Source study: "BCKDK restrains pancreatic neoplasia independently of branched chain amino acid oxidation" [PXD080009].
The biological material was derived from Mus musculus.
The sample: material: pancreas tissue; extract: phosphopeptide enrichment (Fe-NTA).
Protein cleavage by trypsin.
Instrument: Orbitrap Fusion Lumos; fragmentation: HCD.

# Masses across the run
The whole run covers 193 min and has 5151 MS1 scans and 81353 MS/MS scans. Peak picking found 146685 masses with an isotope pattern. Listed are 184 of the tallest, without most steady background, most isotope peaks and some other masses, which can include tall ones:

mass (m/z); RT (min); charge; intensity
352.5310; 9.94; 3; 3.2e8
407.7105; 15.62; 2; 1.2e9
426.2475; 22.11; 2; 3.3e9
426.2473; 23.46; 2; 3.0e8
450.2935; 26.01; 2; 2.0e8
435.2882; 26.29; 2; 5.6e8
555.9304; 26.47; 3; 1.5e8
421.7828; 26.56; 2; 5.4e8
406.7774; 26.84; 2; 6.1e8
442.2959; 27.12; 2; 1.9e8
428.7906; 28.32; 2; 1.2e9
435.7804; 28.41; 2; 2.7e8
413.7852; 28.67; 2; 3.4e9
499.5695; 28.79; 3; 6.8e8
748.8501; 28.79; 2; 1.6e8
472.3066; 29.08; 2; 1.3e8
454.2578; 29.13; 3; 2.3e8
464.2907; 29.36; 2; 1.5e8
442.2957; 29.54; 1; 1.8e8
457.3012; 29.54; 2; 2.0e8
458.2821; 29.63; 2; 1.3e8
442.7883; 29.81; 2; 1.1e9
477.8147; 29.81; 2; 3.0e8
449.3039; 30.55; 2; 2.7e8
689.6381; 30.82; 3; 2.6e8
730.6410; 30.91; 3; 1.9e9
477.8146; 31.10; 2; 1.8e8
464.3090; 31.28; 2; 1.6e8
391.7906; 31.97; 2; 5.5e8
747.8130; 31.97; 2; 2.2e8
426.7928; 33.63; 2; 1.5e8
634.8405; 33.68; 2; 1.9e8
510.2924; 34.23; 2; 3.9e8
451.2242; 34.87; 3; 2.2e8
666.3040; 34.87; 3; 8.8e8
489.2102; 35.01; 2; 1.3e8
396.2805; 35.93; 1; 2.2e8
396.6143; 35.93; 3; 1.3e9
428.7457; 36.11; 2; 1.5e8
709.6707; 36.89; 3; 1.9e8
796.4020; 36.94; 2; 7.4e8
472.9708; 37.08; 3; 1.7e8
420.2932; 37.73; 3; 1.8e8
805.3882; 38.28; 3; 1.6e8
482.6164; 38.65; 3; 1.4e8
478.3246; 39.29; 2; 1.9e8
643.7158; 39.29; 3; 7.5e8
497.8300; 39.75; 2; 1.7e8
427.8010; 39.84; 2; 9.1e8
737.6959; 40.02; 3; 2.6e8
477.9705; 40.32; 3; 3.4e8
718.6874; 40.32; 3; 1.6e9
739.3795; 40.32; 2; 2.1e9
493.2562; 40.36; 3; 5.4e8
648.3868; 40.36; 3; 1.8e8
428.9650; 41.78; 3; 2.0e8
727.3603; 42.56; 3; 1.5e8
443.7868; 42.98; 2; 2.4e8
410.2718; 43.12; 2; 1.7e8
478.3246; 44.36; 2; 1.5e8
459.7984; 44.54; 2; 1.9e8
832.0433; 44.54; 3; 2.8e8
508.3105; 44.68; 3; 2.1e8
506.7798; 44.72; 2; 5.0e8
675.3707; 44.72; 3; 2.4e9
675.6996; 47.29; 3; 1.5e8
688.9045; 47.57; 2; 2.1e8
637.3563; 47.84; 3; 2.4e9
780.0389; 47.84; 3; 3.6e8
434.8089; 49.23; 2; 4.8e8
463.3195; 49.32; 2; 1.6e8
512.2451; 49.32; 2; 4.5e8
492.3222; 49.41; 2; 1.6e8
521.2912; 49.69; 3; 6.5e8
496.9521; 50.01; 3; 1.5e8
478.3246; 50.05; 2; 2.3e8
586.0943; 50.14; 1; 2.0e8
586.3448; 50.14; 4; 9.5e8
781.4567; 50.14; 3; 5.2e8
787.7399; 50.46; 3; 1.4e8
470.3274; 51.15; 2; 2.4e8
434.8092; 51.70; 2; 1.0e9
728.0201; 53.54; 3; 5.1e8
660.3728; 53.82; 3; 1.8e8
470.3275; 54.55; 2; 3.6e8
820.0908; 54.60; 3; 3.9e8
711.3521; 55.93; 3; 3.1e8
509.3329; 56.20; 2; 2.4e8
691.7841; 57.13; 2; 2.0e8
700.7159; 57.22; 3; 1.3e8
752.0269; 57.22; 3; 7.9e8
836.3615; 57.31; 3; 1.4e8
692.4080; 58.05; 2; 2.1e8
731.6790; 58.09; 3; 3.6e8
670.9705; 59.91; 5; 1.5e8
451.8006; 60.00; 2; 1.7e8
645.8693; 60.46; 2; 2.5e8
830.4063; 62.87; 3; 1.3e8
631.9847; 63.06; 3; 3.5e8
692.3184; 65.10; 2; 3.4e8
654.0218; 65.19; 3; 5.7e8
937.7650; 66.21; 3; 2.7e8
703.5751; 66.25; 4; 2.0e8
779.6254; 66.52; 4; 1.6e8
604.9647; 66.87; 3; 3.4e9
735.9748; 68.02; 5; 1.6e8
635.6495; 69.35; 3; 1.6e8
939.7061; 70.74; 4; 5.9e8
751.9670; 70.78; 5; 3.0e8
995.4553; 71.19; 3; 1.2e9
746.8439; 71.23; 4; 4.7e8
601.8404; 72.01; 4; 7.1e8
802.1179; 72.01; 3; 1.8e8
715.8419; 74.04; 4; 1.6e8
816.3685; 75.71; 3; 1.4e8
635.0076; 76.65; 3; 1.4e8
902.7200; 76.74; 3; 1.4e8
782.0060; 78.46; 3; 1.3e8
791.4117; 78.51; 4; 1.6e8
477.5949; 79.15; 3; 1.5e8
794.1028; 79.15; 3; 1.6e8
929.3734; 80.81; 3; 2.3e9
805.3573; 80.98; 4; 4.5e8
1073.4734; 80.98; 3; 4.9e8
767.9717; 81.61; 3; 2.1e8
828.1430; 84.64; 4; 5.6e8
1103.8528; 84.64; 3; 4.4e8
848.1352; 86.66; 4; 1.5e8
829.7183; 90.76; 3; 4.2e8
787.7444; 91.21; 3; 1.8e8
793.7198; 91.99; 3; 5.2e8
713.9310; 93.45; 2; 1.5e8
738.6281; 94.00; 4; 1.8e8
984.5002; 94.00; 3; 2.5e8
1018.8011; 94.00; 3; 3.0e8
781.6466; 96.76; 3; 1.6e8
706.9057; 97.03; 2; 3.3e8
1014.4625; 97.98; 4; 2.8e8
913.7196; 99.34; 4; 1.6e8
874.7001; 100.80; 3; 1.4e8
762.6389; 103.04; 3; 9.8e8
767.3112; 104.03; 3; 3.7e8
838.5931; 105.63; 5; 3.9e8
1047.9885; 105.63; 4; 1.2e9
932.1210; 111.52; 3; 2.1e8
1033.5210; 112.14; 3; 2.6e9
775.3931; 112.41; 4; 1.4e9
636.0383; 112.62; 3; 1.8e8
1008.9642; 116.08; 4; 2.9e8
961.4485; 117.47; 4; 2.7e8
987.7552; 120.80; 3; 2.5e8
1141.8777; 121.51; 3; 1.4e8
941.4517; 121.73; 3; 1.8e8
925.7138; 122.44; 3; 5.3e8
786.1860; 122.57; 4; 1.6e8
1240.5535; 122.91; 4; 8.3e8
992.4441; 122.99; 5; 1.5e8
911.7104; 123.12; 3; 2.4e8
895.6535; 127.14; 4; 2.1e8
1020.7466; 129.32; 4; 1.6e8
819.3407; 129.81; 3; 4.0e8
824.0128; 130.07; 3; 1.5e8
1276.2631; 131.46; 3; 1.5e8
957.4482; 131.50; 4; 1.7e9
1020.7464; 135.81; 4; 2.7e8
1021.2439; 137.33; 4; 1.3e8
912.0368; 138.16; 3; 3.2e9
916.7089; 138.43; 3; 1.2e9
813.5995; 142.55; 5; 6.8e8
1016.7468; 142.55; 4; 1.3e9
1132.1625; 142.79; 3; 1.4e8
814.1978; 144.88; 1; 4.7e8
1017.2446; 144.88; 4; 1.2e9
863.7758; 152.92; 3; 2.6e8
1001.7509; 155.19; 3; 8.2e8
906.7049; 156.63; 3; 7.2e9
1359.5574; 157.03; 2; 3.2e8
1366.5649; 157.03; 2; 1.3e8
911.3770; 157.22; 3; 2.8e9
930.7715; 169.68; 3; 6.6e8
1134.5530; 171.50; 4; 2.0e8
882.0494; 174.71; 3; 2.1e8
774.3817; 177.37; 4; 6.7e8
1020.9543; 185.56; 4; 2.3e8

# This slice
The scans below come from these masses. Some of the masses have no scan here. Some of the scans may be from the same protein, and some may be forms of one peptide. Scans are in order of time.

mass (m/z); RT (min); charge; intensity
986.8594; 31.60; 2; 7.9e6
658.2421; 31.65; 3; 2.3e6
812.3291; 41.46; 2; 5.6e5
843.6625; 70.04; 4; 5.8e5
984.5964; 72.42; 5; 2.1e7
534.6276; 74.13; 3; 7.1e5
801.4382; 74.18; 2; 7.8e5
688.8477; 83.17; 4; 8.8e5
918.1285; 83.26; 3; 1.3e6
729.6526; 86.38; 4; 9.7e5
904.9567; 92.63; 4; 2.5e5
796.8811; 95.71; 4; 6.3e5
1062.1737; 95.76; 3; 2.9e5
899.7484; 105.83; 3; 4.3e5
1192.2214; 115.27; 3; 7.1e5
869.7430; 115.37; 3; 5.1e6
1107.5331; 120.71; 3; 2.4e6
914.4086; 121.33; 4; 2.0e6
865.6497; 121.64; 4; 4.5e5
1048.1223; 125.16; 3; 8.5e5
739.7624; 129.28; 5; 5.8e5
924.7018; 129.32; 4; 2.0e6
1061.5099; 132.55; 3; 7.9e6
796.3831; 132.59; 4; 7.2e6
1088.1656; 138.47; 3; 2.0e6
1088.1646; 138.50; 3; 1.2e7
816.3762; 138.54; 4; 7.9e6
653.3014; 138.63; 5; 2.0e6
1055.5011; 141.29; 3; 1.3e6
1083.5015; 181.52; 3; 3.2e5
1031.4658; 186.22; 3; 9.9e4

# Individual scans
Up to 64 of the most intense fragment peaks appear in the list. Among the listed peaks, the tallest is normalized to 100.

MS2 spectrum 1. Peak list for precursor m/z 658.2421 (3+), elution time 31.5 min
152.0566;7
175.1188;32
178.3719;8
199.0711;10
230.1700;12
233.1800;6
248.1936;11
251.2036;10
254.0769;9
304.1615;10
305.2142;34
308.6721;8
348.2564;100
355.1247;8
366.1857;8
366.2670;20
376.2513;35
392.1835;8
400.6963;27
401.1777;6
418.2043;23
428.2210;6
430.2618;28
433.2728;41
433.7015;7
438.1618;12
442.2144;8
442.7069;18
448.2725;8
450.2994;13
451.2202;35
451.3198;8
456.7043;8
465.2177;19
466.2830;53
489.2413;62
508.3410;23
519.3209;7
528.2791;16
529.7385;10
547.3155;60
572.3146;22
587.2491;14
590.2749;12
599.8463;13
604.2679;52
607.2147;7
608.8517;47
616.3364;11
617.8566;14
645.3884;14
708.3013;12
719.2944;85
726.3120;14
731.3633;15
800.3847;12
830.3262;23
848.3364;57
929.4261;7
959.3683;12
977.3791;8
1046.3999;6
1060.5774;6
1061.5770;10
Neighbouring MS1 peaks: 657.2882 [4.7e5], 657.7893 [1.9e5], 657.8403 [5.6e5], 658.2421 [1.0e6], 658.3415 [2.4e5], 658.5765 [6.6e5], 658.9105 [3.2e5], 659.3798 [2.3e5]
Marked peaks:
175.12,y1 +R
304.16,y2 +E
418.20,y3 +N
489.24,y4 +A
604.27,y5 +D
719.29,y6 +D
848.34,y7 +E
977.38,y8 +E
376.25,b1 +[TMTpro]-A
433.27,b2 +G
547.32,b3 +N
401.18,y3-NH3
830.33,y7-H2O
959.37,y8-H2O
1046.40,y9-H3PO4
616.34,b4-H3PO4
731.36,b5-H3PO4
348.26,a1
519.32,a3
305.21,tag ion
Peptide: [TMTpro]-AGNS[Phospho]DS[Phospho]EEDDANER
How sure: 0.99
From: WASH complex subunit 2 (Washc2, Q6PGL7)

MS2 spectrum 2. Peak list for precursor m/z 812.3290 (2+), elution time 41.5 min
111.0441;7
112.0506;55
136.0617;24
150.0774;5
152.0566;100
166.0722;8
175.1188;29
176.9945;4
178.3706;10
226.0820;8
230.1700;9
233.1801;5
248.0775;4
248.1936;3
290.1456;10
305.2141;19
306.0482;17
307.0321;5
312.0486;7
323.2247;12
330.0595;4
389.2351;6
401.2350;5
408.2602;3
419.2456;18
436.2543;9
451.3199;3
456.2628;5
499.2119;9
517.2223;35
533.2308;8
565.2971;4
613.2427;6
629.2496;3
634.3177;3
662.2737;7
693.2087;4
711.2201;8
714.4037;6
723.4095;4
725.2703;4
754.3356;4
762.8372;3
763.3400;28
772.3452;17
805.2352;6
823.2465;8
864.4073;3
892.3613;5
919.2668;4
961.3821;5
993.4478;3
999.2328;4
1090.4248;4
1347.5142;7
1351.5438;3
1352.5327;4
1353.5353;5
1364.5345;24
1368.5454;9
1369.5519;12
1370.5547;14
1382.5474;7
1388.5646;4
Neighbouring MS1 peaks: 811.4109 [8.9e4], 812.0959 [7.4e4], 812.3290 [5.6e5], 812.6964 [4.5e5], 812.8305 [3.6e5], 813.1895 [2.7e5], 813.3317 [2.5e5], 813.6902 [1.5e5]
Marked peaks:
175.12,y1 +R
290.15,y2 +D
533.23,y4 +NE
662.27,y5 +E
892.36,y7 +TE
436.25,b1 +[TMTpro]-M
565.30,b2 +E
961.38,y8-H3PO4
1090.42,y9-H3PO4
634.32,b3-H3PO4
864.41,b5-H3PO4
993.45,b6-H3PO4
408.26,a1
763.34,precursor-H3PO4++
305.21,tag ion
Peptide: [TMTpro]-MES[Phospho]TEENEDR
How sure: 0.98
From: Protein PML (Pml, Q60953)

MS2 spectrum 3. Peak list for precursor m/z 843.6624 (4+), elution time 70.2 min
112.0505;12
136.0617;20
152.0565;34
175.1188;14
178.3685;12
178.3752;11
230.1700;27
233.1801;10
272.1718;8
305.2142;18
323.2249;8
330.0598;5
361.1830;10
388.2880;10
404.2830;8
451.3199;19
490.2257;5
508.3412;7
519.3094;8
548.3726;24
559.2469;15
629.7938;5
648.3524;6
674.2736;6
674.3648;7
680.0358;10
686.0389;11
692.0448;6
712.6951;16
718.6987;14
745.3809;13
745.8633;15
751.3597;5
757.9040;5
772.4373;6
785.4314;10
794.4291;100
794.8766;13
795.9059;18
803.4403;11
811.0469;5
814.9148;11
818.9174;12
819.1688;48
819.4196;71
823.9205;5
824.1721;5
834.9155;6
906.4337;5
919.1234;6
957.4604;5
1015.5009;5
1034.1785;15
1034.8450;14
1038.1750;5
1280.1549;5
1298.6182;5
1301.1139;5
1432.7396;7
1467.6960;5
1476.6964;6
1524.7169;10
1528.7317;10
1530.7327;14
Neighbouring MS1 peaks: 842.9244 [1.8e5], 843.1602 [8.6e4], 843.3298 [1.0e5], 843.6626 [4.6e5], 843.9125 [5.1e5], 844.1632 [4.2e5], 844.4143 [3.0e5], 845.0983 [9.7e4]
Marked peaks:
175.12,y1 +R
361.18,y3 +GE
490.23,y4 +E
404.28,b1 +[TMTpro]-V
519.31,b2 +D
648.35,b3 +E
906.43,b5 +EE
559.25,y5-H3PO4
674.27,y6-H3PO4
795.91,y12-H3PO4++
819.17,precursor-H3PO4++++
305.21,tag ion
819.42,precursor-H3PO4++++ 13C
Peptide: [TMTpro]-VDEEEEK[TMTpro]TDAQEGK[TMTpro]VDS[Phospho]EGER
How sure: 0.99
From: R3H and coiled-coil domain-containing protein 1 (R3hcc1, Q8BSI6)

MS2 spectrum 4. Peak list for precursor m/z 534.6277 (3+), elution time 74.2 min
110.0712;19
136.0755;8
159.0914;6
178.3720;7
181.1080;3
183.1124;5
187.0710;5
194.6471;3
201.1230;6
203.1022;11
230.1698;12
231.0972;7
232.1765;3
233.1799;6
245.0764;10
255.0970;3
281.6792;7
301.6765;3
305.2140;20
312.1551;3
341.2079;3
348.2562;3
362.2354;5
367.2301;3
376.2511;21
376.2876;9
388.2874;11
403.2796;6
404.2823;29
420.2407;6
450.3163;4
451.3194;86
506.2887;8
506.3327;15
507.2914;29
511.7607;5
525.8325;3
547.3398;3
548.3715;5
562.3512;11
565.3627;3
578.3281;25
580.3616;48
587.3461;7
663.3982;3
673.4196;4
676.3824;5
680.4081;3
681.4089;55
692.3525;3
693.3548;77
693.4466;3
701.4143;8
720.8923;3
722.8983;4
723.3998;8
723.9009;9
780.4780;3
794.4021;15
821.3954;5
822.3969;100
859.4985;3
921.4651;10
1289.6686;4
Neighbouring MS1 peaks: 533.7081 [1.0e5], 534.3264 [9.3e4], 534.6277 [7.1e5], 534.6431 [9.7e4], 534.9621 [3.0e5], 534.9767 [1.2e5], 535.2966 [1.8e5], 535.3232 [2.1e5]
Marked peaks:
451.32,y1 +K[TMTpro]
580.36,y2 +E
681.41,y3 +T
341.21,y3++
780.48,y4 +V
376.25,b1 +[TMTpro]-A
507.29,b2 +M
578.33,b3 +A
693.35,b4 +D
822.40,b5 +E
921.47,b6 +V
562.35,y2-H2O
281.68,y2-H2O++
663.40,y3-H2O
348.26,a1
794.40,a5
183.11,internal VT-H2O
187.07,internal AD
201.12,internal VT
203.10,internal TE-CO
231.10,internal TE
245.08,internal DE
305.21,tag ion
Peptide: [TMTpro]-AMADEVTEK[TMTpro]
How sure: 0.99
From: Caveolin-1 (Cav1, P49817)

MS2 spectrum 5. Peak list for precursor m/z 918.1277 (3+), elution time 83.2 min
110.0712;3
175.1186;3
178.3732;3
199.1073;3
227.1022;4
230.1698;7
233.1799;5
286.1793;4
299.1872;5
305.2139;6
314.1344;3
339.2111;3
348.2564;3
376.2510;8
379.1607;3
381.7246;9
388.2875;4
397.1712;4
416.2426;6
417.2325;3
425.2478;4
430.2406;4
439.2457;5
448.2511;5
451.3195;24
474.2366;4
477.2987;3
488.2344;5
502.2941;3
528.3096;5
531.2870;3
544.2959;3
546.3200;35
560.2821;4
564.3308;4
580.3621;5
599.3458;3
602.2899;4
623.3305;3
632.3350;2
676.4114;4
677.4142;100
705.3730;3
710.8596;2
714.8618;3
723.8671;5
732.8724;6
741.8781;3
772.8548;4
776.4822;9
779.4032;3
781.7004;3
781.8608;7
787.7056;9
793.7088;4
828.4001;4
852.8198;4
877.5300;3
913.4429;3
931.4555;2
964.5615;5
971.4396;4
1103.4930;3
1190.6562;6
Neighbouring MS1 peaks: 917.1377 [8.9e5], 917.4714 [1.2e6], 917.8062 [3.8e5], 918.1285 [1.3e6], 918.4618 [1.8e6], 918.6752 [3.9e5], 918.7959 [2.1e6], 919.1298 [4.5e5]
Marked peaks:
451.32,y1 +K[TMTpro]
580.36,y2 +E
677.41,y3 +P
339.21,y3++
776.48,y4 +V
877.53,y5 +T
964.56,y6 +S
1190.66,y8 +PE
376.25,b1 +[TMTpro]-A
477.30,b2 +T
488.23,b6++
602.29,b8++ +LD
781.86,b12++
546.32,b3-H3PO4
439.25,b6-H3PO4++
632.34,b10-H3PO4++
732.87,b12-H3PO4++
772.85,b12-H2O++
348.26,a1
199.11,internal PE-CO
227.10,internal PE
314.13,internal PES
560.28,internal PPHLD
110.07,imm H
305.21,tag ion
Peptide: [TMTpro]-ATS[Phospho]PPHLDGTSNPESTVPEK[TMTpro]
How sure: 0.90
Other contenders: [TMTpro]-ATSPPHLDGT[Phospho]SNPESTVPEK[TMTpro] [0.05]
The fragments leave the site open.
From: Protein PML (Pml, Q60953)

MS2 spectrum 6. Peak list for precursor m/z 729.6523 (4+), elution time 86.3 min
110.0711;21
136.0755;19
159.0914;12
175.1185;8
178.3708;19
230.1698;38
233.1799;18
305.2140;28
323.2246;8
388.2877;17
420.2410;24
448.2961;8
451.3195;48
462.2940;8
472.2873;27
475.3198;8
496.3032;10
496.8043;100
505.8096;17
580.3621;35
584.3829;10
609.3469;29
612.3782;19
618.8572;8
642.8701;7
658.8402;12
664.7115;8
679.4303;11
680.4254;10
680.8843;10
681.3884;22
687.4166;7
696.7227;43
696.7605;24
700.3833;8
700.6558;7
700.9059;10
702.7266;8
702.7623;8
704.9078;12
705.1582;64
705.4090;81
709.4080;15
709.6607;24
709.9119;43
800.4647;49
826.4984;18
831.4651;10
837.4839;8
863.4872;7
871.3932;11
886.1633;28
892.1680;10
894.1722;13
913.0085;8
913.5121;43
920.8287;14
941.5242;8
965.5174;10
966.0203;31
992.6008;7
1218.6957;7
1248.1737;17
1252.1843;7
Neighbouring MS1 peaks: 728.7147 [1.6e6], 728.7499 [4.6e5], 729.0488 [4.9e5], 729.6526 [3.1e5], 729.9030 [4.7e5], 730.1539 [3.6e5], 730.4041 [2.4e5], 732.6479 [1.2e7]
Marked peaks:
451.32,y1 +K[TMTpro]
580.36,y2 +E
679.43,y3 +V
826.50,y4 +F
941.52,y5 +D
687.42,y6++ +K[TMTpro]
800.46,y8++ +PE
913.51,y10++ +PE
609.35,y10+++
420.24,b1 +[TMTpro]-D
462.29,b3++ +K[TMTpro]A
658.84,b6++ +S[Phospho]PE
992.60,b4-H3PO4
496.80,b4-H3PO4++
1218.70,b6-H3PO4
705.16,precursor-H3PO4++++
305.21,tag ion
705.41,precursor-H3PO4++++ 13C
Peptide: [TMTpro]-DK[TMTpro]AS[Phospho]PEPEK[TMTpro]DFVEK[TMTpro]
How sure: 0.99
From: Protein kinase C binding protein 1 (Zmynd8, Q80Y82)

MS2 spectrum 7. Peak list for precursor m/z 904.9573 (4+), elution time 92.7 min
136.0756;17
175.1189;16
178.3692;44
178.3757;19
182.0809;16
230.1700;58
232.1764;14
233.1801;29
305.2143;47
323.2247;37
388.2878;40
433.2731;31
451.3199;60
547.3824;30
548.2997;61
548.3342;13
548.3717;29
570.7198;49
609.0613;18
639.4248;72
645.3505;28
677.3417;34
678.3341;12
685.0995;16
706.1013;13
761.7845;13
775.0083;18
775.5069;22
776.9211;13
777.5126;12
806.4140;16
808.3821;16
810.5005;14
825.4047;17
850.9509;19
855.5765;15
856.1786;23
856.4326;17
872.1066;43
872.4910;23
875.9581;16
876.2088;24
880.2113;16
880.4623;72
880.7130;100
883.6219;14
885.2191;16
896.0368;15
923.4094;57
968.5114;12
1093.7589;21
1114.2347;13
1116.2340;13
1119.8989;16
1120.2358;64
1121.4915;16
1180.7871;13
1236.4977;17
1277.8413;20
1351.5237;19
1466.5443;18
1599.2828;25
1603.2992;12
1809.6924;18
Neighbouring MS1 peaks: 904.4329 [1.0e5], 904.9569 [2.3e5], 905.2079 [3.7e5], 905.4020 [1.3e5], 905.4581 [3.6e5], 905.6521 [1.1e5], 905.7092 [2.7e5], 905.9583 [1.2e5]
Marked peaks:
451.32,y1 +K[TMTpro]
883.62,y2 +K[TMTpro]
1093.76,y4 +PI
547.38,y4++
1180.79,y5 +S
1277.84,y6 +P
639.42,y6++
855.58,y7++ +K[TMTpro]
570.72,y7+++
609.06,y8+++ +D
685.10,y10+++ +LD
761.78,y12+++ +DD
433.27,b1 +[TMTpro]-Q
548.30,b2 +D
677.34,b3 +E
808.38,b4 +M
923.41,b5 +D
1236.50,b8-H3PO4
1351.52,b9-H3PO4
1466.54,b10-H3PO4
1809.69,b13-H3PO4
880.46,precursor-H3PO4++++
548.33,internal DK[TMTpro]
305.21,tag ion
880.71,precursor-H3PO4++++ 13C
Peptide: [TMTpro]-QDEMDES[Phospho]DDDLDDK[TMTpro]PSPIK[TMTpro]K[TMTpro]
How sure: 0.99
From: Arf-GAP with SH3 domain, ANK repeat and PH domain-containing protein 1 (Asap1, Q9QWY8)

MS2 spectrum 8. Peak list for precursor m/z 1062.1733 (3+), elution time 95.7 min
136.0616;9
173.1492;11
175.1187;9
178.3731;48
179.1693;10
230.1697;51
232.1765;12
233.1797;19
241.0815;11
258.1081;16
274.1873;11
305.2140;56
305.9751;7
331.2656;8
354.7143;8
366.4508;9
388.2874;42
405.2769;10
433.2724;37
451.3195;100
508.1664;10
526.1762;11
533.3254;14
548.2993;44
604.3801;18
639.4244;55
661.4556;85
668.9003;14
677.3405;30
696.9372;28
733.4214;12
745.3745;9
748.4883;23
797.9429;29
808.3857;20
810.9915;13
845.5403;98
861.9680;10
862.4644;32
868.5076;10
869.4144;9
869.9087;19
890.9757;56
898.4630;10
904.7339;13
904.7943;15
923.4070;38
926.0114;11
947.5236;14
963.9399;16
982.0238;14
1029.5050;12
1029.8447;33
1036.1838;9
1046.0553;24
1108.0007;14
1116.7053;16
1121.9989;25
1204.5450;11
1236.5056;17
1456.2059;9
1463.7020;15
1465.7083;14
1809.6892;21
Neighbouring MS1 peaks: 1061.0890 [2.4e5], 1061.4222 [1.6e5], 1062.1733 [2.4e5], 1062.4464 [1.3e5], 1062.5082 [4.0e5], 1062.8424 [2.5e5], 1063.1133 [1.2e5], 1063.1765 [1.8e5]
Compared with scan 7, the neutral mass is about 432.30 Da lighter. Recurring here: that scan's b1, b2, b3, b4, b5 and y1. Shifted by that mass, divided by the ion's charge: that scan's y4 to 661.46 (y3 here), y5 to 748.49 (y4 here), y6 to 845.54 (y5 here), y7++ to 639.42 (y6++ here).
Marked peaks:
451.32,y1 +K[TMTpro]
661.46,y3 +PI
748.49,y4 +S
845.54,y5 +P
639.42,y6++ +K[TMTpro]
696.94,y7++ +D
810.99,y9++ +LD
868.51,y10++ +D
926.01,y11++ +D
433.27,b1 +[TMTpro]-Q
548.30,b2 +D
677.34,b3 +E
808.39,b4 +M
923.41,b5 +D
1236.51,b8-H3PO4
1809.69,b13-H3PO4
405.28,a1
1029.51,precursor-H3PO4+++
305.21,tag ion
1029.84,precursor-H3PO4+++ 13C
Peptide: [TMTpro]-QDEMDES[Phospho]DDDLDDK[TMTpro]PSPIK[TMTpro]
How sure: 0.99
From: Arf-GAP with SH3 domain, ANK repeat and PH domain-containing protein 1 (Asap1, Q9QWY8)

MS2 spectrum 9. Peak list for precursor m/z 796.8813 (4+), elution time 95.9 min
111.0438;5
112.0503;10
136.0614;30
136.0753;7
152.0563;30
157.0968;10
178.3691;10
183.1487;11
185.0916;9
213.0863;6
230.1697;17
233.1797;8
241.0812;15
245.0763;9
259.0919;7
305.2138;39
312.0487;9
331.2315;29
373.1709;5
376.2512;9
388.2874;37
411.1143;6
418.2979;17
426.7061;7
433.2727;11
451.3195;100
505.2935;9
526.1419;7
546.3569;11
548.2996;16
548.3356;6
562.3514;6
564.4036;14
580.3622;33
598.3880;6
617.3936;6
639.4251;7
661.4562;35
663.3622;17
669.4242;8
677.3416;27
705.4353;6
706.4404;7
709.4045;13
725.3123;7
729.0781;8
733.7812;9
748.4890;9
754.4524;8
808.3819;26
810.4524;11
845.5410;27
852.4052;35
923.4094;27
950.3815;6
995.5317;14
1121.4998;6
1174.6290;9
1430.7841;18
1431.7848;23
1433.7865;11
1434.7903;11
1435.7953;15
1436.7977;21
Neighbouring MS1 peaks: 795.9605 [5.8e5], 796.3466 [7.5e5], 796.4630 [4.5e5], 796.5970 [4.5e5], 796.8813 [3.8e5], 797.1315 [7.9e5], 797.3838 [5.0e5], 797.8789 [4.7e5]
The same neutral mass as scan 8, in a different charge state and at about the same time. Recurring here: scan 8's b3, b4, b5, y1, y3, y4, y5 and y6++.
Marked peaks:
451.32,y1 +K[TMTpro]
564.40,y2 +I
661.46,y3 +P
331.23,y3++
748.49,y4 +S
845.54,y5 +P
639.43,y6++ +K[TMTpro]
754.45,y8++ +DD
433.27,b1 +[TMTpro]-Q
548.30,b2 +D
677.34,b3 +E
808.38,b4 +M
923.41,b5 +D
1121.50,b14-H3PO4++
617.39,internal K[TMTpro]PS
663.36,internal DDK[TMTpro]
305.21,tag ion
Peptide: [TMTpro]-QDEMDES[Phospho]DDDLDDK[TMTpro]PSPIK[TMTpro]
How sure: 0.99
From: Arf-GAP with SH3 domain, ANK repeat and PH domain-containing protein 1 (Asap1, Q9QWY8)

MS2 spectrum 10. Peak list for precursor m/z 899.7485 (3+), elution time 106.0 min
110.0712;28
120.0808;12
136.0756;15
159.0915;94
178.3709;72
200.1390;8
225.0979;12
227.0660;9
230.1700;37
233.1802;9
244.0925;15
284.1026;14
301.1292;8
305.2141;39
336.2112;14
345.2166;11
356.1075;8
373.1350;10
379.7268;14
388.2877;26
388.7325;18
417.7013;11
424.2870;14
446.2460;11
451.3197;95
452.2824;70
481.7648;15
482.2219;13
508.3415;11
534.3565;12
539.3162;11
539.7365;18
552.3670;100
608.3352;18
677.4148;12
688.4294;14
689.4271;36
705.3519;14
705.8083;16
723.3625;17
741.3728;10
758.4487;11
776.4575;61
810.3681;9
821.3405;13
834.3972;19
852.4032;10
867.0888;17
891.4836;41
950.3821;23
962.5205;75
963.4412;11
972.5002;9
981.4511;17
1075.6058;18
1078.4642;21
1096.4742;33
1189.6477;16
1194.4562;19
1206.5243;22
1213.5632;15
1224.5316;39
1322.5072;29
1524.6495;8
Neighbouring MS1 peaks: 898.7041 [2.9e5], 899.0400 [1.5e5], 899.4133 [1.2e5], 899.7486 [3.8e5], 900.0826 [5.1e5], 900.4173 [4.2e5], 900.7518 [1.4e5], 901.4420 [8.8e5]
Marked peaks:
451.32,y1 +K[TMTpro]
552.37,y2 +T
689.43,y3 +H
345.22,y3++
776.46,y4 +S
388.73,y4++
891.48,y5 +D
446.25,y5++
962.52,y6 +A
481.76,y6++
1075.61,y7 +I
1189.65,y8 +N
452.28,b1 +[TMTpro]-F
539.32,b2 +S
821.34,b4 +S[Phospho]D
950.38,b5 +E
1194.46,b7 +ED
1322.51,b8 +Q
534.36,y2-H2O
336.21,y3-H2O++
758.45,y4-H2O
379.73,y4-H2O++
608.34,b3-H3PO4
723.36,b4-H3PO4
852.40,b5-H3PO4
981.45,b6-H3PO4
1096.47,b7-H3PO4
1224.53,b8-H3PO4
1524.65,b10-H3PO4
424.29,a1
867.09,precursor-H3PO4+++
225.10,internal SH
244.09,internal DQ
301.13,internal WN
373.14,internal EDQ
110.07,imm H
120.08,imm F
159.09,imm W
305.21,tag ion
Peptide: [TMTpro]-FSS[Phospho]DEEDQWNIADSHTK[TMTpro]
How sure: 0.95
From: WASH complex subunit 2 (Washc2, Q6PGL7)

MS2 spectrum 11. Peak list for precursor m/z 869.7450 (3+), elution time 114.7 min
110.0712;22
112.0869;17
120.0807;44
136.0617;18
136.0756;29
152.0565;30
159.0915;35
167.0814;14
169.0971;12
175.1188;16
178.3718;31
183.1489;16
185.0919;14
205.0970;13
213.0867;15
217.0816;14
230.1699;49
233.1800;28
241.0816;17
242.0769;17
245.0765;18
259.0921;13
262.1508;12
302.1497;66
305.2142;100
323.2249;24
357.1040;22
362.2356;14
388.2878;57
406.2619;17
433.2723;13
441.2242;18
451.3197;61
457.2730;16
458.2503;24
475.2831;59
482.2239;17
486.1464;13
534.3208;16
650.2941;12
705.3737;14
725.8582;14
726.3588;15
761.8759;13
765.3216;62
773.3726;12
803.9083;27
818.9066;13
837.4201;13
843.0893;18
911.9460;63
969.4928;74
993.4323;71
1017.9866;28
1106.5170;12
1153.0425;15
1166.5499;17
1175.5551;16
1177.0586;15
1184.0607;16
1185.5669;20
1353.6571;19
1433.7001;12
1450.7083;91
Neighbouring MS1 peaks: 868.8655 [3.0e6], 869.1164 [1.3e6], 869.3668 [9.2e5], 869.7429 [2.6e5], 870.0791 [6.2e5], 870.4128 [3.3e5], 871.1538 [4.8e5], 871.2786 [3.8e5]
Marked peaks:
205.10,y1 +W
302.15,y2 +P
458.25,y3 +R
773.37,y5 +WE
969.49,y7 +PV
1185.57,y9 +SE
1353.66,y11 +PA
1450.71,y12 +P
725.86,y12++
803.91,y13++ +R
911.95,y15++ +SE
1017.99,y17++ +PD
406.26,b1 +[TMTpro]-T
441.22,y3-NH3
475.28,b2-H3PO4
482.22,internal PPASE
112.09,imm R-NH3
159.09,imm W
305.21,tag ion
726.36,y12++ 13C
Peptide: [TMTpro]-TS[Phospho]PDSERPPASEPVWERPW
How sure: 0.98
From: WASH complex subunit 2 (Washc2, Q6PGL7)

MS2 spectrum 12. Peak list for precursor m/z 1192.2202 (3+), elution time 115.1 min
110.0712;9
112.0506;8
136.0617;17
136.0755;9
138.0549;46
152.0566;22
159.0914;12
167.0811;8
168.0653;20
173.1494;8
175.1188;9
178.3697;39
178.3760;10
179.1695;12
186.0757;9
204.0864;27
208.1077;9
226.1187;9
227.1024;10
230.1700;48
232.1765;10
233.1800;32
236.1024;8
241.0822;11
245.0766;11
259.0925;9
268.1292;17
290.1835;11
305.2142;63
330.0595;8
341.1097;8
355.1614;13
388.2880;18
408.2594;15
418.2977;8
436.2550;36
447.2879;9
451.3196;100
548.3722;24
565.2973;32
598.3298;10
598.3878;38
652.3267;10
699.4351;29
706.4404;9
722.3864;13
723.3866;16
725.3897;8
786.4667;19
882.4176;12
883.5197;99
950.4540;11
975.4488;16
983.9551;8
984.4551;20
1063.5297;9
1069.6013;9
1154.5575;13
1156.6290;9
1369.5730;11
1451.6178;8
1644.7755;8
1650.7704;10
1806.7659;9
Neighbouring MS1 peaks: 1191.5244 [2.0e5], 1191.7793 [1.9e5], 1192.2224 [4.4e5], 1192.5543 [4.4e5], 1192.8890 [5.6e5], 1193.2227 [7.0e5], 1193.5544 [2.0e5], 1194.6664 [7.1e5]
Marked peaks:
451.32,y1 +K[TMTpro]
598.39,y2 +F
699.44,y3 +T
786.47,y4 +S
883.52,y5 +P
1069.60,y6 +W
1156.63,y7 +S
436.26,b1 +[TMTpro]-M
565.30,b2 +E
652.33,b3 +S
882.42,b5 +TE
1369.57,b9
983.96,b15-H3PO4++
408.26,a1
355.16,internal PEQ
159.09,imm W
305.21,tag ion
Peptide: [TMTpro]-MESTEENEDRLATSS[Phospho]PEQSWPSTFK[TMTpro]
How sure: 0.65
Other contenders: [TMTpro]-MESTEENEDRLATS[Phospho]SPEQSWPSTFK[TMTpro] [0.20]; [TMTpro]-MESTEENEDRLAT[Phospho]SSPEQSWPSTFK[TMTpro] [0.10]
The fragments leave the site open.
From: Protein PML (Pml, Q60953)

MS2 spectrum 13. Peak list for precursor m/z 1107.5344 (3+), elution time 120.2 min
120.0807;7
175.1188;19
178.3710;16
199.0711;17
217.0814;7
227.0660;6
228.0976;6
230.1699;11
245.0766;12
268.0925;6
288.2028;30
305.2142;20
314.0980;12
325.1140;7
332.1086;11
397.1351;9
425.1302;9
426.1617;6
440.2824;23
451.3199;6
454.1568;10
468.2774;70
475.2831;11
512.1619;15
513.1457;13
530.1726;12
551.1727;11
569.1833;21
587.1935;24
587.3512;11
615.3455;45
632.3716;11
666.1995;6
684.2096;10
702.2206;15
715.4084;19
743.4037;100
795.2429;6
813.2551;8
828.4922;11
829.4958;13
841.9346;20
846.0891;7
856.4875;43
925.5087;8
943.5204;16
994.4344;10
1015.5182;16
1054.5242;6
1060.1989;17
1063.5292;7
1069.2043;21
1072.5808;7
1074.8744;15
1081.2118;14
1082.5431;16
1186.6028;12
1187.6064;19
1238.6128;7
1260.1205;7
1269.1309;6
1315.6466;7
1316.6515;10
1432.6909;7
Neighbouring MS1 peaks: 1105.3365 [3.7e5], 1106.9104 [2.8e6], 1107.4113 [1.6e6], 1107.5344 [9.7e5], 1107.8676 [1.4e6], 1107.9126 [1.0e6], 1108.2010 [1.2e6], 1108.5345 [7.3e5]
Marked peaks:
175.12,y1 +R
288.20,y2 +I
1015.52,y8
841.93,y13++
1082.54,y18++
1260.12,y21-NH3++
475.28,b2-H3PO4
1074.87,precursor-H3PO4+++
305.21,tag ion
Peptide: [TMTpro]-TS[Phospho]PDSERPPASEPVWERPWSVEEIR
How sure: 0.60
Other contenders: [TMTpro]-T[Phospho]SPDSERPPASEPVWERPWSVEEIR [0.25]; [TMTpro]-TSPDS[Phospho]ERPPASEPVWERPWSVEEIR [0.05]
The fragments leave the site open.
From: WASH complex subunit 2 (Washc2, Q6PGL7)

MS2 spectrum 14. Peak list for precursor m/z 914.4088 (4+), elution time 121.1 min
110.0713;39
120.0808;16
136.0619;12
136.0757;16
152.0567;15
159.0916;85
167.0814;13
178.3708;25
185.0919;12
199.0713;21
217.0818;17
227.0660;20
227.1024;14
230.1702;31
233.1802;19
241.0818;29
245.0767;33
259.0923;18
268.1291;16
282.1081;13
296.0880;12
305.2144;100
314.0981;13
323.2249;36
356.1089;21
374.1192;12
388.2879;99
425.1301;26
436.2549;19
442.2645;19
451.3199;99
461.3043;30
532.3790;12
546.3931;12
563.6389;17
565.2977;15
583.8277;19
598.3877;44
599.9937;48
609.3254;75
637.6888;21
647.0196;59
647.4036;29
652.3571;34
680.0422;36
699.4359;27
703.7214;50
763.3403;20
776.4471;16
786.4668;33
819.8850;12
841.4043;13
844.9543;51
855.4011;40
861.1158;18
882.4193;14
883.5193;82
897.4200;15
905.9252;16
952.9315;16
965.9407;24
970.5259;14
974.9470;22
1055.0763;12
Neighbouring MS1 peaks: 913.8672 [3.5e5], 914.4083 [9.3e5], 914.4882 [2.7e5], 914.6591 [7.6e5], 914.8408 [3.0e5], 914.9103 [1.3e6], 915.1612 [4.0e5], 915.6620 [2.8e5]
Marked peaks:
451.32,y1 +K[TMTpro]
598.39,y2 +F
699.44,y3 +T
786.47,y4 +S
883.52,y5 +P
442.26,y5++
436.25,b1 +[TMTpro]-M
565.30,b2 +E
882.42,b5 +STE
763.34,b10++
819.89,b11++ +L
855.40,b12++ +A
905.93,b13++ +T
897.42,b13-NH3++
120.08,imm F
159.09,imm W
305.21,tag ion
Peptide: [TMTpro]-MESTEENEDRLATSS[Phospho]PEQS[Phospho]WPSTFK[TMTpro]
How sure: 0.60
Other contenders: [TMTpro]-MESTEENEDRLATS[Phospho]S[Phospho]PEQSWPSTFK[TMTpro] [0.25]; [TMTpro]-MESTEENEDRLATS[Phospho]SPEQS[Phospho]WPSTFK[TMTpro] [0.10]
The fragments leave the site open.
From: Protein PML (Pml, Q60953)

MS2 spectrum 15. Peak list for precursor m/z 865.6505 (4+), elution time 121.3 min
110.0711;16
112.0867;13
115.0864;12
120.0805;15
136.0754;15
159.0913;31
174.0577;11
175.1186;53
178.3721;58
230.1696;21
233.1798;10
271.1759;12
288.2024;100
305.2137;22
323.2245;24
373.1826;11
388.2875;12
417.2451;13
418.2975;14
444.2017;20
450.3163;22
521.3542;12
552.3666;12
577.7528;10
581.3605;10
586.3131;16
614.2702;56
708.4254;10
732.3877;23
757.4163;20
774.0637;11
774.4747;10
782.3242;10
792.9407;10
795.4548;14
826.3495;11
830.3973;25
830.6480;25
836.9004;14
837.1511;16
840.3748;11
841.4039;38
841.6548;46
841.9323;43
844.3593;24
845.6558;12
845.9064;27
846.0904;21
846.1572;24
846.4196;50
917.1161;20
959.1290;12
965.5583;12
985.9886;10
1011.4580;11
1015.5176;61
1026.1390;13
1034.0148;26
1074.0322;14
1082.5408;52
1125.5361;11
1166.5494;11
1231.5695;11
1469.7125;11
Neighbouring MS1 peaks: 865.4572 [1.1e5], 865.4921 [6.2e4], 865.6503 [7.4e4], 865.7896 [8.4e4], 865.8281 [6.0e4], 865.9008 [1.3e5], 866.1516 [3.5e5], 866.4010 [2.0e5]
Marked peaks:
175.12,y1 +R
288.20,y2 +I
417.25,y3 +E
732.39,y6 +SVE
1015.52,y8 +PW
586.31,y9++ +R
841.93,y13++
1034.01,y17++
1082.54,y18++ +P
774.06,y19+++ +R
846.09,y21+++ +SE
174.06,b1 +[Acetyl]-M
444.20,b3 +NR
271.18,y2-NH3
1469.71,y11-NH3
1074.03,y18-NH3++
614.27,b5-H3PO4
826.35,b7-H3PO4
840.37,b15-H3PO4++
373.18,internal SER
112.09,imm R-NH3
159.09,imm W
846.42,y21+++ 13C
Peptide: [Acetyl]-MNRTS[Phospho]PDSERPPASEPVWERPWSVEEIR
How sure: 0.50
Other contenders: [Acetyl]-MNRTSPDS[Phospho]ERPPASEPVWERPWSVEEIR [0.35]; [Acetyl]-MNRT[Phospho]SPDSERPPASEPVWERPWSVEEIR [0.10]
The fragments leave the site open.
From: WASH complex subunit 2 (Washc2, Q6PGL7)

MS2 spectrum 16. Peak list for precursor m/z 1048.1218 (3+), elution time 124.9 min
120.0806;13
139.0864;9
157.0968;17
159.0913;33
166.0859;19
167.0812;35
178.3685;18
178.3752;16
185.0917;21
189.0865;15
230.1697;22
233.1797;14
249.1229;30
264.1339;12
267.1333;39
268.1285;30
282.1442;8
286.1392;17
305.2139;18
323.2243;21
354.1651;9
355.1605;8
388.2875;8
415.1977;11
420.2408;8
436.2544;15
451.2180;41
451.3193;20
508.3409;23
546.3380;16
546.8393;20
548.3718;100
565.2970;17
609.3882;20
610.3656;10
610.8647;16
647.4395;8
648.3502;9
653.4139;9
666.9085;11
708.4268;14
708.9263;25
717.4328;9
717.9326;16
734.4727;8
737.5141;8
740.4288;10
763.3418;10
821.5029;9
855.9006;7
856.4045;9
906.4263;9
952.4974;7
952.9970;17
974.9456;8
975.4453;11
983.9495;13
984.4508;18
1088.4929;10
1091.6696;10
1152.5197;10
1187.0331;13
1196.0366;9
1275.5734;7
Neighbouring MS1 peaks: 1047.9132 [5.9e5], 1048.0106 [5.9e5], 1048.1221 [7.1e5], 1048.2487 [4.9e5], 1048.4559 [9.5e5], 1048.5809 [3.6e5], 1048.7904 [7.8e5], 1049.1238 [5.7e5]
Marked peaks:
166.09,y1 +F
267.13,y2 +T
354.17,y3 +S
451.22,y4 +P
436.25,b1 +[TMTpro]-M
565.30,b2 +E
763.34,b10++
249.12,y2-H2O
983.95,b15-H3PO4++
268.13,internal PST-H2O
286.14,internal PST
355.16,internal PEQ
120.08,imm F
159.09,imm W
305.21,tag ion
984.45,b15-H3PO4++ 13C
Peptide: [TMTpro]-MESTEENEDRLATSS[Phospho]PEQSWPSTF
How sure: 0.60
Other contenders: [TMTpro]-MESTEENEDRLATS[Phospho]SPEQSWPSTF [0.15]; [TMTpro]-MES[Phospho]TEENEDRLATSSPEQSWPSTF [0.05]
The fragments leave the site open.
From: Protein PML (Pml, Q60953), if the peptide is right

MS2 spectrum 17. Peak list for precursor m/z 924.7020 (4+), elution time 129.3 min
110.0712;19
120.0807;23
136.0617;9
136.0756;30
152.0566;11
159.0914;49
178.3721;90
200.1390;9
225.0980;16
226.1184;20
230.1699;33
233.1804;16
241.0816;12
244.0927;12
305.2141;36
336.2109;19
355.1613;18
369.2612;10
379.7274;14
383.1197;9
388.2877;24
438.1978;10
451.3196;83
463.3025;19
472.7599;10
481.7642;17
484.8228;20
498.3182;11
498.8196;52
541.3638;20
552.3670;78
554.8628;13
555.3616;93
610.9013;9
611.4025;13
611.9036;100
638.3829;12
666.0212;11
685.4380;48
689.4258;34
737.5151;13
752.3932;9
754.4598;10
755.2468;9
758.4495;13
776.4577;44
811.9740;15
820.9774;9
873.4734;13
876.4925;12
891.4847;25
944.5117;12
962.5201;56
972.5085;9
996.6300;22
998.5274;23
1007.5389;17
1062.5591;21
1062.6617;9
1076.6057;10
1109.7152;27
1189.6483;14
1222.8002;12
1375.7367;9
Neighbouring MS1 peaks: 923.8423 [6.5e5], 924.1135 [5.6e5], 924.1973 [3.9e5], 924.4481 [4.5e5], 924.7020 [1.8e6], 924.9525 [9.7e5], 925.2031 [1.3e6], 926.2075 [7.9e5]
Marked peaks:
451.32,y1 +K[TMTpro]
552.37,y2 +T
689.43,y3 +H
776.46,y4 +S
891.48,y5 +D
962.52,y6 +A
481.76,y6++
1189.65,y8 +NI
1375.74,y9 +W
752.39,y10++ +Q
737.52,b1 +[TMTpro]-K[TMTpro]
369.26,b1++
463.30,b3++ +TS
996.63,b4 +A
498.82,b4++
1109.72,b5 +L
555.36,b5++
1222.80,b6 +L
611.90,b6++
685.44,b7++ +F
336.21,y3-H2O++
758.45,y4-H2O
379.73,y4-H2O++
873.47,y5-H2O
944.51,y6-H2O
472.76,y6-H2O++
225.10,internal SH
244.09,internal DQ
110.07,imm H
120.08,imm F
159.09,imm W
305.21,tag ion
Peptide: [TMTpro]-K[TMTpro]TSALLFS[Phospho]S[Phospho]DEEDQWNIADSHTK[TMTpro] as its M+1 isotope
How sure: 0.95
From: WASH complex subunit 2 (Washc2, Q6PGL7)

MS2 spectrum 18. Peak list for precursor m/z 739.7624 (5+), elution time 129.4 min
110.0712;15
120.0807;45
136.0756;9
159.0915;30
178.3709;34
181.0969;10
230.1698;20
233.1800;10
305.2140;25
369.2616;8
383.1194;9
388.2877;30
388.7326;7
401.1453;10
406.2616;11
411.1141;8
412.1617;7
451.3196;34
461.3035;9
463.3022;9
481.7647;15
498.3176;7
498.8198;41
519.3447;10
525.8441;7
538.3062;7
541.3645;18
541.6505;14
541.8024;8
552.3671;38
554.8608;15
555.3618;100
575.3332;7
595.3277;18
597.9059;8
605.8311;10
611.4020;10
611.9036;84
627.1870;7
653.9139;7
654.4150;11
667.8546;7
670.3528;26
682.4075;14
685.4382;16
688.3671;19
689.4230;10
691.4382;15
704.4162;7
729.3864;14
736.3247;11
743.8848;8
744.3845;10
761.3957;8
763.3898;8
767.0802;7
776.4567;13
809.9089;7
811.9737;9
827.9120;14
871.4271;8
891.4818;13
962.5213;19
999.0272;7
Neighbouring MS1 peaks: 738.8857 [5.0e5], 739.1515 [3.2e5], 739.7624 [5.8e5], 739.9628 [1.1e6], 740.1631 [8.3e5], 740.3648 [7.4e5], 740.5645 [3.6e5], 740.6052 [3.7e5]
Relative to scan 10, the neutral mass is about 997.55 Da heavier. Recurring here: scan 10's y1, y2, y3, y4, y4++, y5, y6 and y6++.
Marked peaks:
451.32,y1 +K[TMTpro]
552.37,y2 +T
689.42,y3 +H
776.46,y4 +S
388.73,y4++
891.48,y5 +D
962.52,y6 +A
481.76,y6++
538.31,y7++ +I
595.33,y8++ +N
688.37,y9++ +W
809.91,y11++ +DQ
369.26,b1++ +[TMTpro]-K[TMTpro]
463.30,b3++ +TS
498.82,b4++ +A
555.36,b5++ +L
611.90,b6++ +L
685.44,b7++ +F
743.88,y10-NH3++
110.07,imm H
120.08,imm F
159.09,imm W
305.21,tag ion
744.38,y10-NH3++ 13C
Peptide: [TMTpro]-K[TMTpro]TSALLFS[Phospho]S[Phospho]DEEDQWNIADSHTK[TMTpro]
How sure: 0.99
From: WASH complex subunit 2 (Washc2, Q6PGL7)

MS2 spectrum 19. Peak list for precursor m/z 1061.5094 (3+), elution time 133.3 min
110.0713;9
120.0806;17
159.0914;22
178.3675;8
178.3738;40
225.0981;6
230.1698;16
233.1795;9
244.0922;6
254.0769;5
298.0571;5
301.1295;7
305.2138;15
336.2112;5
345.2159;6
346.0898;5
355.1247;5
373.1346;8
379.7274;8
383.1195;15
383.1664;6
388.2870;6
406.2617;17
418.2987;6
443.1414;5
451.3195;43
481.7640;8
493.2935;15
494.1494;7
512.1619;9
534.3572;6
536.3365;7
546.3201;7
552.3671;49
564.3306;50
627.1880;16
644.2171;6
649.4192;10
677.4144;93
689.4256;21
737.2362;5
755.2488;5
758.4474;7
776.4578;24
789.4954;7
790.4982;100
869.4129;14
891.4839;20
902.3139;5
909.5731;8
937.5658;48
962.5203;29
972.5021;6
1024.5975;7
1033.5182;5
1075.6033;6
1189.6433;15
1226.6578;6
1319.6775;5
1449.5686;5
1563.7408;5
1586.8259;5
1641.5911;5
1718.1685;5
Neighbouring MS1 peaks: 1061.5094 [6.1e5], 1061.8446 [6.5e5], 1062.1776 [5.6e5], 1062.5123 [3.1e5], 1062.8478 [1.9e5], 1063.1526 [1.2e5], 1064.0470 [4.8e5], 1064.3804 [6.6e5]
Against scan 10, this peptide measures about 485.28 Da heavier. The peaks in common include that scan's y3, y3++, y4, y5, y6, y6++, y7 and y8. Shifted by that mass: scan 10's b1 to 937.57 (b6 here), b2 to 1024.60 (b7 here).
Marked peaks:
451.32,y1 +K[TMTpro]
552.37,y2 +T
689.43,y3 +H
345.22,y3++
776.46,y4 +S
891.48,y5 +D
962.52,y6 +A
481.76,y6++
1075.60,y7 +I
1189.64,y8 +N
406.26,b1 +[TMTpro]-T
493.29,b2 +S
564.33,b3 +A
677.41,b4 +L
790.50,b5 +L
937.57,b6 +F
1024.60,b7 +S
534.36,y2-H2O
336.21,y3-H2O++
758.45,y4-H2O
379.73,y4-H2O++
546.32,b3-H2O
536.34,a3
649.42,a4
909.57,a6
225.10,internal SH
244.09,internal DQ
301.13,internal WN
355.12,internal EDQ-H2O
373.13,internal EDQ
110.07,imm H
120.08,imm F
159.09,imm W
305.21,tag ion
Peptide: [TMTpro]-TSALLFSS[Phospho]DEEDQWNIADSHTK[TMTpro]
How sure: 0.95
From: WASH complex subunit 2 (Washc2, Q6PGL7)

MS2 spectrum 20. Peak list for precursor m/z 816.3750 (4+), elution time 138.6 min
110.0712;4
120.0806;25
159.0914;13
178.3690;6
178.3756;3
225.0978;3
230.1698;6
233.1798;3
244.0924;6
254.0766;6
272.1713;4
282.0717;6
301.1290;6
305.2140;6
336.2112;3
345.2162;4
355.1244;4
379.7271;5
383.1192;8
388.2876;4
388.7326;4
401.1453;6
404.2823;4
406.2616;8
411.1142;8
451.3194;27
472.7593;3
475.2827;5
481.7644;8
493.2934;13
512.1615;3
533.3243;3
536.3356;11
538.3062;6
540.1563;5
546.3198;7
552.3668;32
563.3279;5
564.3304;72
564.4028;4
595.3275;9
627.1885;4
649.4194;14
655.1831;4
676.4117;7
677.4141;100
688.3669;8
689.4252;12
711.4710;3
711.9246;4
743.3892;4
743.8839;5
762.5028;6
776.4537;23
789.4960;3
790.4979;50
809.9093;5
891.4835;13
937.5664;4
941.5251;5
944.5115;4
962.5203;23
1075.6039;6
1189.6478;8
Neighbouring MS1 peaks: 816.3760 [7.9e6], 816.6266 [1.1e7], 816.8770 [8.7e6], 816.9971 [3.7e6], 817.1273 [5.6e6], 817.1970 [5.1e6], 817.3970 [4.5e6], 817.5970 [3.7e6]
Against scan 19, the neutral mass is about 79.96 Da heavier. The peaks in common include that scan's y3, y3++, y4, y5, y6, y6++, y7 and y8.
Marked peaks:
451.32,y1 +K[TMTpro]
552.37,y2 +T
689.43,y3 +H
345.22,y3++
776.45,y4 +S
388.73,y4++
891.48,y5 +D
962.52,y6 +A
481.76,y6++
1075.60,y7 +I
538.31,y7++
1189.65,y8 +N
595.33,y8++
688.37,y9++ +W
809.91,y11++ +DQ
406.26,b1 +[TMTpro]-T
493.29,b2 +S
564.33,b3 +A
677.41,b4 +L
790.50,b5 +L
937.57,b6 +F
336.21,y3-H2O++
379.73,y4-H2O++
944.51,y6-H2O
472.76,y6-H2O++
743.39,y10-H2O++
743.88,y10-NH3++
475.28,b2-H2O
546.32,b3-H2O
536.34,a3
649.42,a4
762.50,a5
225.10,internal SH
244.09,internal DQ
301.13,internal WN
110.07,imm H
120.08,imm F
159.09,imm W
305.21,tag ion
Peptide: [TMTpro]-TSALLFS[Phospho]S[Phospho]DEEDQWNIADSHTK[TMTpro]
How sure: 0.99
From: WASH complex subunit 2 (Washc2, Q6PGL7)

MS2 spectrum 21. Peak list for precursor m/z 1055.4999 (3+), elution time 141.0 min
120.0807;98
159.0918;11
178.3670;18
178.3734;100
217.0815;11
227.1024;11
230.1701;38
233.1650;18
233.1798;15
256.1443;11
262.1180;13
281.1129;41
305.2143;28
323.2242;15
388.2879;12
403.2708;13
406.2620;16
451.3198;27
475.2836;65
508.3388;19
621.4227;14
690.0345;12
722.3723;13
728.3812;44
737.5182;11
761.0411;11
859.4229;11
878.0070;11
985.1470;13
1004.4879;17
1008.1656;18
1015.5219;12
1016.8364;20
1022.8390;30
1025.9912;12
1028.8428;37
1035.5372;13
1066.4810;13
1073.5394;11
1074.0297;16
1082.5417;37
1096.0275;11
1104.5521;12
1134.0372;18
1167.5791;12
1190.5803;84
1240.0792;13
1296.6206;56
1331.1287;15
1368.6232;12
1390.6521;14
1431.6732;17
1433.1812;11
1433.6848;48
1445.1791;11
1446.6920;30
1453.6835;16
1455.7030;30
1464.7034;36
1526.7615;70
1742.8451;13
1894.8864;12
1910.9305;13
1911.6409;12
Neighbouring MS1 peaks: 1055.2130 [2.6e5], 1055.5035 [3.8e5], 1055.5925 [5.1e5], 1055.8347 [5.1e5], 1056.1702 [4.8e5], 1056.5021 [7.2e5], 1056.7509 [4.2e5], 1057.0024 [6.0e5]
Compared with scan 11, the neutral mass is about 557.26 Da heavier. Shared peaks include that scan's b1. Shifted by that mass: scan 11's y2 to 859.42 (y7 here), y3 to 1015.52 (y8 here), y7 to 1526.76 (y12 here), y9 to 1742.85 (y14 here), y11 to 1910.93 (y16 here).
Marked peaks:
859.42,y7
1015.52,y8 +R
1526.76,y12
1742.85,y14 +SE
1910.93,y16 +PA
1004.49,y17++ +P
1082.54,y18++ +R
1190.58,y20++ +SE
1296.62,y22++ +PD
406.26,b1 +[TMTpro]-T
1073.54,y18-H2O++
1074.03,y18-NH3++
1331.13,y23-H3PO4++
475.28,b2-H3PO4
1066.48,b16-H2O++
1104.55,b17-H3PO4++
1022.84,precursor-H3PO4+++
159.09,imm W
305.21,tag ion
Peptide: [TMTpro]-TS[Phospho]PDSERPPASEPVWERPWSVEEI
How sure: 0.90
From: WASH complex subunit 2 (Washc2, Q6PGL7)

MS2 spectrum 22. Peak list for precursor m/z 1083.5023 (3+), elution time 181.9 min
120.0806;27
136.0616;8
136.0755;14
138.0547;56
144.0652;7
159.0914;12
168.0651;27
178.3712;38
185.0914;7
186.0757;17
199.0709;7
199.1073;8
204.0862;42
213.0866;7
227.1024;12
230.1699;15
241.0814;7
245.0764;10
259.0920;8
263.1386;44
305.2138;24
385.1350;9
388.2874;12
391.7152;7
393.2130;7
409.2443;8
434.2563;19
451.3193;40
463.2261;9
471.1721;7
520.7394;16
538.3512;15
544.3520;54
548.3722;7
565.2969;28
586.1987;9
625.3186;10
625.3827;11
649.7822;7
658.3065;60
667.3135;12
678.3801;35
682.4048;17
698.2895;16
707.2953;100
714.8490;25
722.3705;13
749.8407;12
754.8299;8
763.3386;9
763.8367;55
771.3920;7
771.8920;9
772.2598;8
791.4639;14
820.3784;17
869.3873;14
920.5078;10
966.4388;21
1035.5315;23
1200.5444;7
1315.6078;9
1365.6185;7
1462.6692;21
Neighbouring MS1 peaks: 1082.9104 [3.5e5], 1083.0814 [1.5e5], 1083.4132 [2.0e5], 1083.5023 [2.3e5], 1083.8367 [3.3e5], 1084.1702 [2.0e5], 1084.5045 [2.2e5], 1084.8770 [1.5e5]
Marked peaks:
263.14,y2 +PF
1365.62,y12
1462.67,y13 +P
463.23,b5++
520.74,b6++ +D
649.78,b8++ +EE
707.30,b9++ +D
763.84,b10++ +I
820.38,b11++ +L
544.35,b2-H3PO4
1315.61,b9-H3PO4
658.31,b9-H3PO4++
698.29,b9-H2O++
714.85,b10-H3PO4++
754.83,b10-H2O++
771.39,b11-H3PO4++
185.09,internal SP
199.11,internal PT
241.08,internal EE-H2O
245.08,internal DE
259.09,internal EE
393.21,internal PPPT
409.24,internal PPTL
625.32,internal PPTLTD
120.08,imm F
305.21,tag ion
771.89,b11-H3PO4++ 13C
Peptide: [TMTpro]-RT[Phospho]PADDEEDILFPPPTLTDEDFSPF
How sure: 0.90
From: WASH complex subunit 2 (Washc2, Q6PGL7)

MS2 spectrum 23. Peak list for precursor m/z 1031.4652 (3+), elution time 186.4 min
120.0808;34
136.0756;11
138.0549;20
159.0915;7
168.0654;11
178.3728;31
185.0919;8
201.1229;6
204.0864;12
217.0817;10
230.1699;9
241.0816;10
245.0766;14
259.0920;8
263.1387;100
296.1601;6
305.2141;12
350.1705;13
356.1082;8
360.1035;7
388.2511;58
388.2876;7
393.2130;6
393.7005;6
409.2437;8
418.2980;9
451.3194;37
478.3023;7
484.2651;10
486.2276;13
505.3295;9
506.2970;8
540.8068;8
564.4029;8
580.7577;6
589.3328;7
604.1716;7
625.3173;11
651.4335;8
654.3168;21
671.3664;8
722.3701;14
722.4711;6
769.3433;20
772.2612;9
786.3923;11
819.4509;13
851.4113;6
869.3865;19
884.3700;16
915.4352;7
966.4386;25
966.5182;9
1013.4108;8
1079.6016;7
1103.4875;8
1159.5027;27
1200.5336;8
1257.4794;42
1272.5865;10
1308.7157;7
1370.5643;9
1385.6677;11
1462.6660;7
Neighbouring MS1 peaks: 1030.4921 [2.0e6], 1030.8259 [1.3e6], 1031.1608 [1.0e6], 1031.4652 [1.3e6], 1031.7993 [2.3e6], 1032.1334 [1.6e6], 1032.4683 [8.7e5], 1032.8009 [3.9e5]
Marked peaks:
263.14,y2 +PF
350.17,y3 +S
1462.67,y13
486.23,b1 +[TMTpro]-T[Phospho]
654.32,b3 +PA
769.34,b4 +D
884.37,b5 +D
1013.41,b6 +E
1257.48,b8 +ED
1370.56,b9 +I
671.37,b4-H3PO4
786.39,b5-H3PO4
915.44,b6-H3PO4
1159.50,b8-H3PO4
1272.59,b9-H3PO4
1385.67,b10-H3PO4
296.16,internal PPT
360.10,internal DDE
393.21,internal PPPT
409.24,internal PPTL
506.30,internal PPPTL
625.32,internal PPTLTD
120.08,imm F
305.21,tag ion
Peptide: [TMTpro]-T[Phospho]PADDEEDILFPPPTLTDEDFSPF
How sure: 0.90
From: WASH complex subunit 2 (Washc2, Q6PGL7)

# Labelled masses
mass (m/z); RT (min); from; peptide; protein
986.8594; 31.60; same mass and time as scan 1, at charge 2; [TMTpro]-AGNS[Phospho]DS[Phospho]EEDDANER; Washc2
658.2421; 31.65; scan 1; [TMTpro]-AGNS[Phospho]DS[Phospho]EEDDANER; Washc2
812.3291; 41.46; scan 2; [TMTpro]-MES[Phospho]TEENEDR; Pml
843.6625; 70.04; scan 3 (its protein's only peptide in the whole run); [TMTpro]-VDEEEEK[TMTpro]TDAQEGK[TMTpro]VDS[Phospho]EGER; R3hcc1 (rests on one peptide)
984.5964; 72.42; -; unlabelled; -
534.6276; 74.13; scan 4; [TMTpro]-AMADEVTEK[TMTpro]; Cav1
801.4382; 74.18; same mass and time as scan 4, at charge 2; [TMTpro]-AMADEVTEK[TMTpro]; Cav1
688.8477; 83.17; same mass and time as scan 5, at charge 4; [TMTpro]-ATS[Phospho]PPHLDGTSNPESTVPEK[TMTpro] (site uncertain); Pml
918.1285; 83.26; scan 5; [TMTpro]-ATS[Phospho]PPHLDGTSNPESTVPEK[TMTpro] (site uncertain); Pml
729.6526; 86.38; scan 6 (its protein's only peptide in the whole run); [TMTpro]-DK[TMTpro]AS[Phospho]PEPEK[TMTpro]DFVEK[TMTpro]; Zmynd8 (rests on one peptide)
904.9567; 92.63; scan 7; [TMTpro]-QDEMDES[Phospho]DDDLDDK[TMTpro]PSPIK[TMTpro]K[TMTpro]; Asap1
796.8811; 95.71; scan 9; [TMTpro]-QDEMDES[Phospho]DDDLDDK[TMTpro]PSPIK[TMTpro]; Asap1
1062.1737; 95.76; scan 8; [TMTpro]-QDEMDES[Phospho]DDDLDDK[TMTpro]PSPIK[TMTpro]; Asap1
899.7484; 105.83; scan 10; [TMTpro]-FSS[Phospho]DEEDQWNIADSHTK[TMTpro]; Washc2
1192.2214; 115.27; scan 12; [TMTpro]-MESTEENEDRLATSS[Phospho]PEQSWPSTFK[TMTpro] (site uncertain); Pml
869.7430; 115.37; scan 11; [TMTpro]-TS[Phospho]PDSERPPASEPVWERPW; Washc2
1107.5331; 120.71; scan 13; [TMTpro]-TS[Phospho]PDSERPPASEPVWERPWSVEEIR (site uncertain); Washc2
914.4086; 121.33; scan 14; [TMTpro]-MESTEENEDRLATSS[Phospho]PEQS[Phospho]WPSTFK[TMTpro] (site uncertain); Pml
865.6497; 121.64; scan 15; [Acetyl]-MNRTS[Phospho]PDSERPPASEPVWERPWSVEEIR (site uncertain); Washc2
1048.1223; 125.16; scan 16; [TMTpro]-MESTEENEDRLATSS[Phospho]PEQSWPSTF (uncertain); Pml, if the peptide is right
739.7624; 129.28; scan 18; [TMTpro]-K[TMTpro]TSALLFS[Phospho]S[Phospho]DEEDQWNIADSHTK[TMTpro]; Washc2
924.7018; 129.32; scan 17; [TMTpro]-K[TMTpro]TSALLFS[Phospho]S[Phospho]DEEDQWNIADSHTK[TMTpro] as its M+1 isotope; Washc2
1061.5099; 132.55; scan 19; [TMTpro]-TSALLFSS[Phospho]DEEDQWNIADSHTK[TMTpro]; Washc2
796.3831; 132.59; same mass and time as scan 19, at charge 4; [TMTpro]-TSALLFSS[Phospho]DEEDQWNIADSHTK[TMTpro]; Washc2
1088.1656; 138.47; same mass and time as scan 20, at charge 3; [TMTpro]-TSALLFS[Phospho]S[Phospho]DEEDQWNIADSHTK[TMTpro]; Washc2
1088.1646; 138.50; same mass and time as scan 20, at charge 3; [TMTpro]-TSALLFS[Phospho]S[Phospho]DEEDQWNIADSHTK[TMTpro]; Washc2
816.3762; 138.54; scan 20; [TMTpro]-TSALLFS[Phospho]S[Phospho]DEEDQWNIADSHTK[TMTpro]; Washc2
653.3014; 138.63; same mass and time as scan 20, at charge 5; [TMTpro]-TSALLFS[Phospho]S[Phospho]DEEDQWNIADSHTK[TMTpro]; Washc2
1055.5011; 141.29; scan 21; [TMTpro]-TS[Phospho]PDSERPPASEPVWERPWSVEEI; Washc2
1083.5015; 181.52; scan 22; [TMTpro]-RT[Phospho]PADDEEDILFPPPTLTDEDFSPF; Washc2
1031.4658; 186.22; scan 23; [TMTpro]-T[Phospho]PADDEEDILFPPPTLTDEDFSPF; Washc2

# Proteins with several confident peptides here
- Scans 1, 10, 11, 13, 15, 17, 18, 19, 20, 21, 22 and 23: 10 peptides of WASH complex subunit 2 (Washc2, Q6PGL7). These scans cover residues 1-28, 154-167, 321-345 and 606-628 of its 1334 residues.
- Scans 2, 5, 12 and 14: 3 peptides of Protein PML (Pml, Q60953). These scans cover residues 501-545 of its 885 residues. Scan 16 may belong here too.
- Scans 7, 8 and 9: 2 peptides of Arf-GAP with SH3 domain, ANK repeat and PH domain-containing protein 1 (Asap1, Q9QWY8). These scans cover residues 726-745 of its 1147 residues.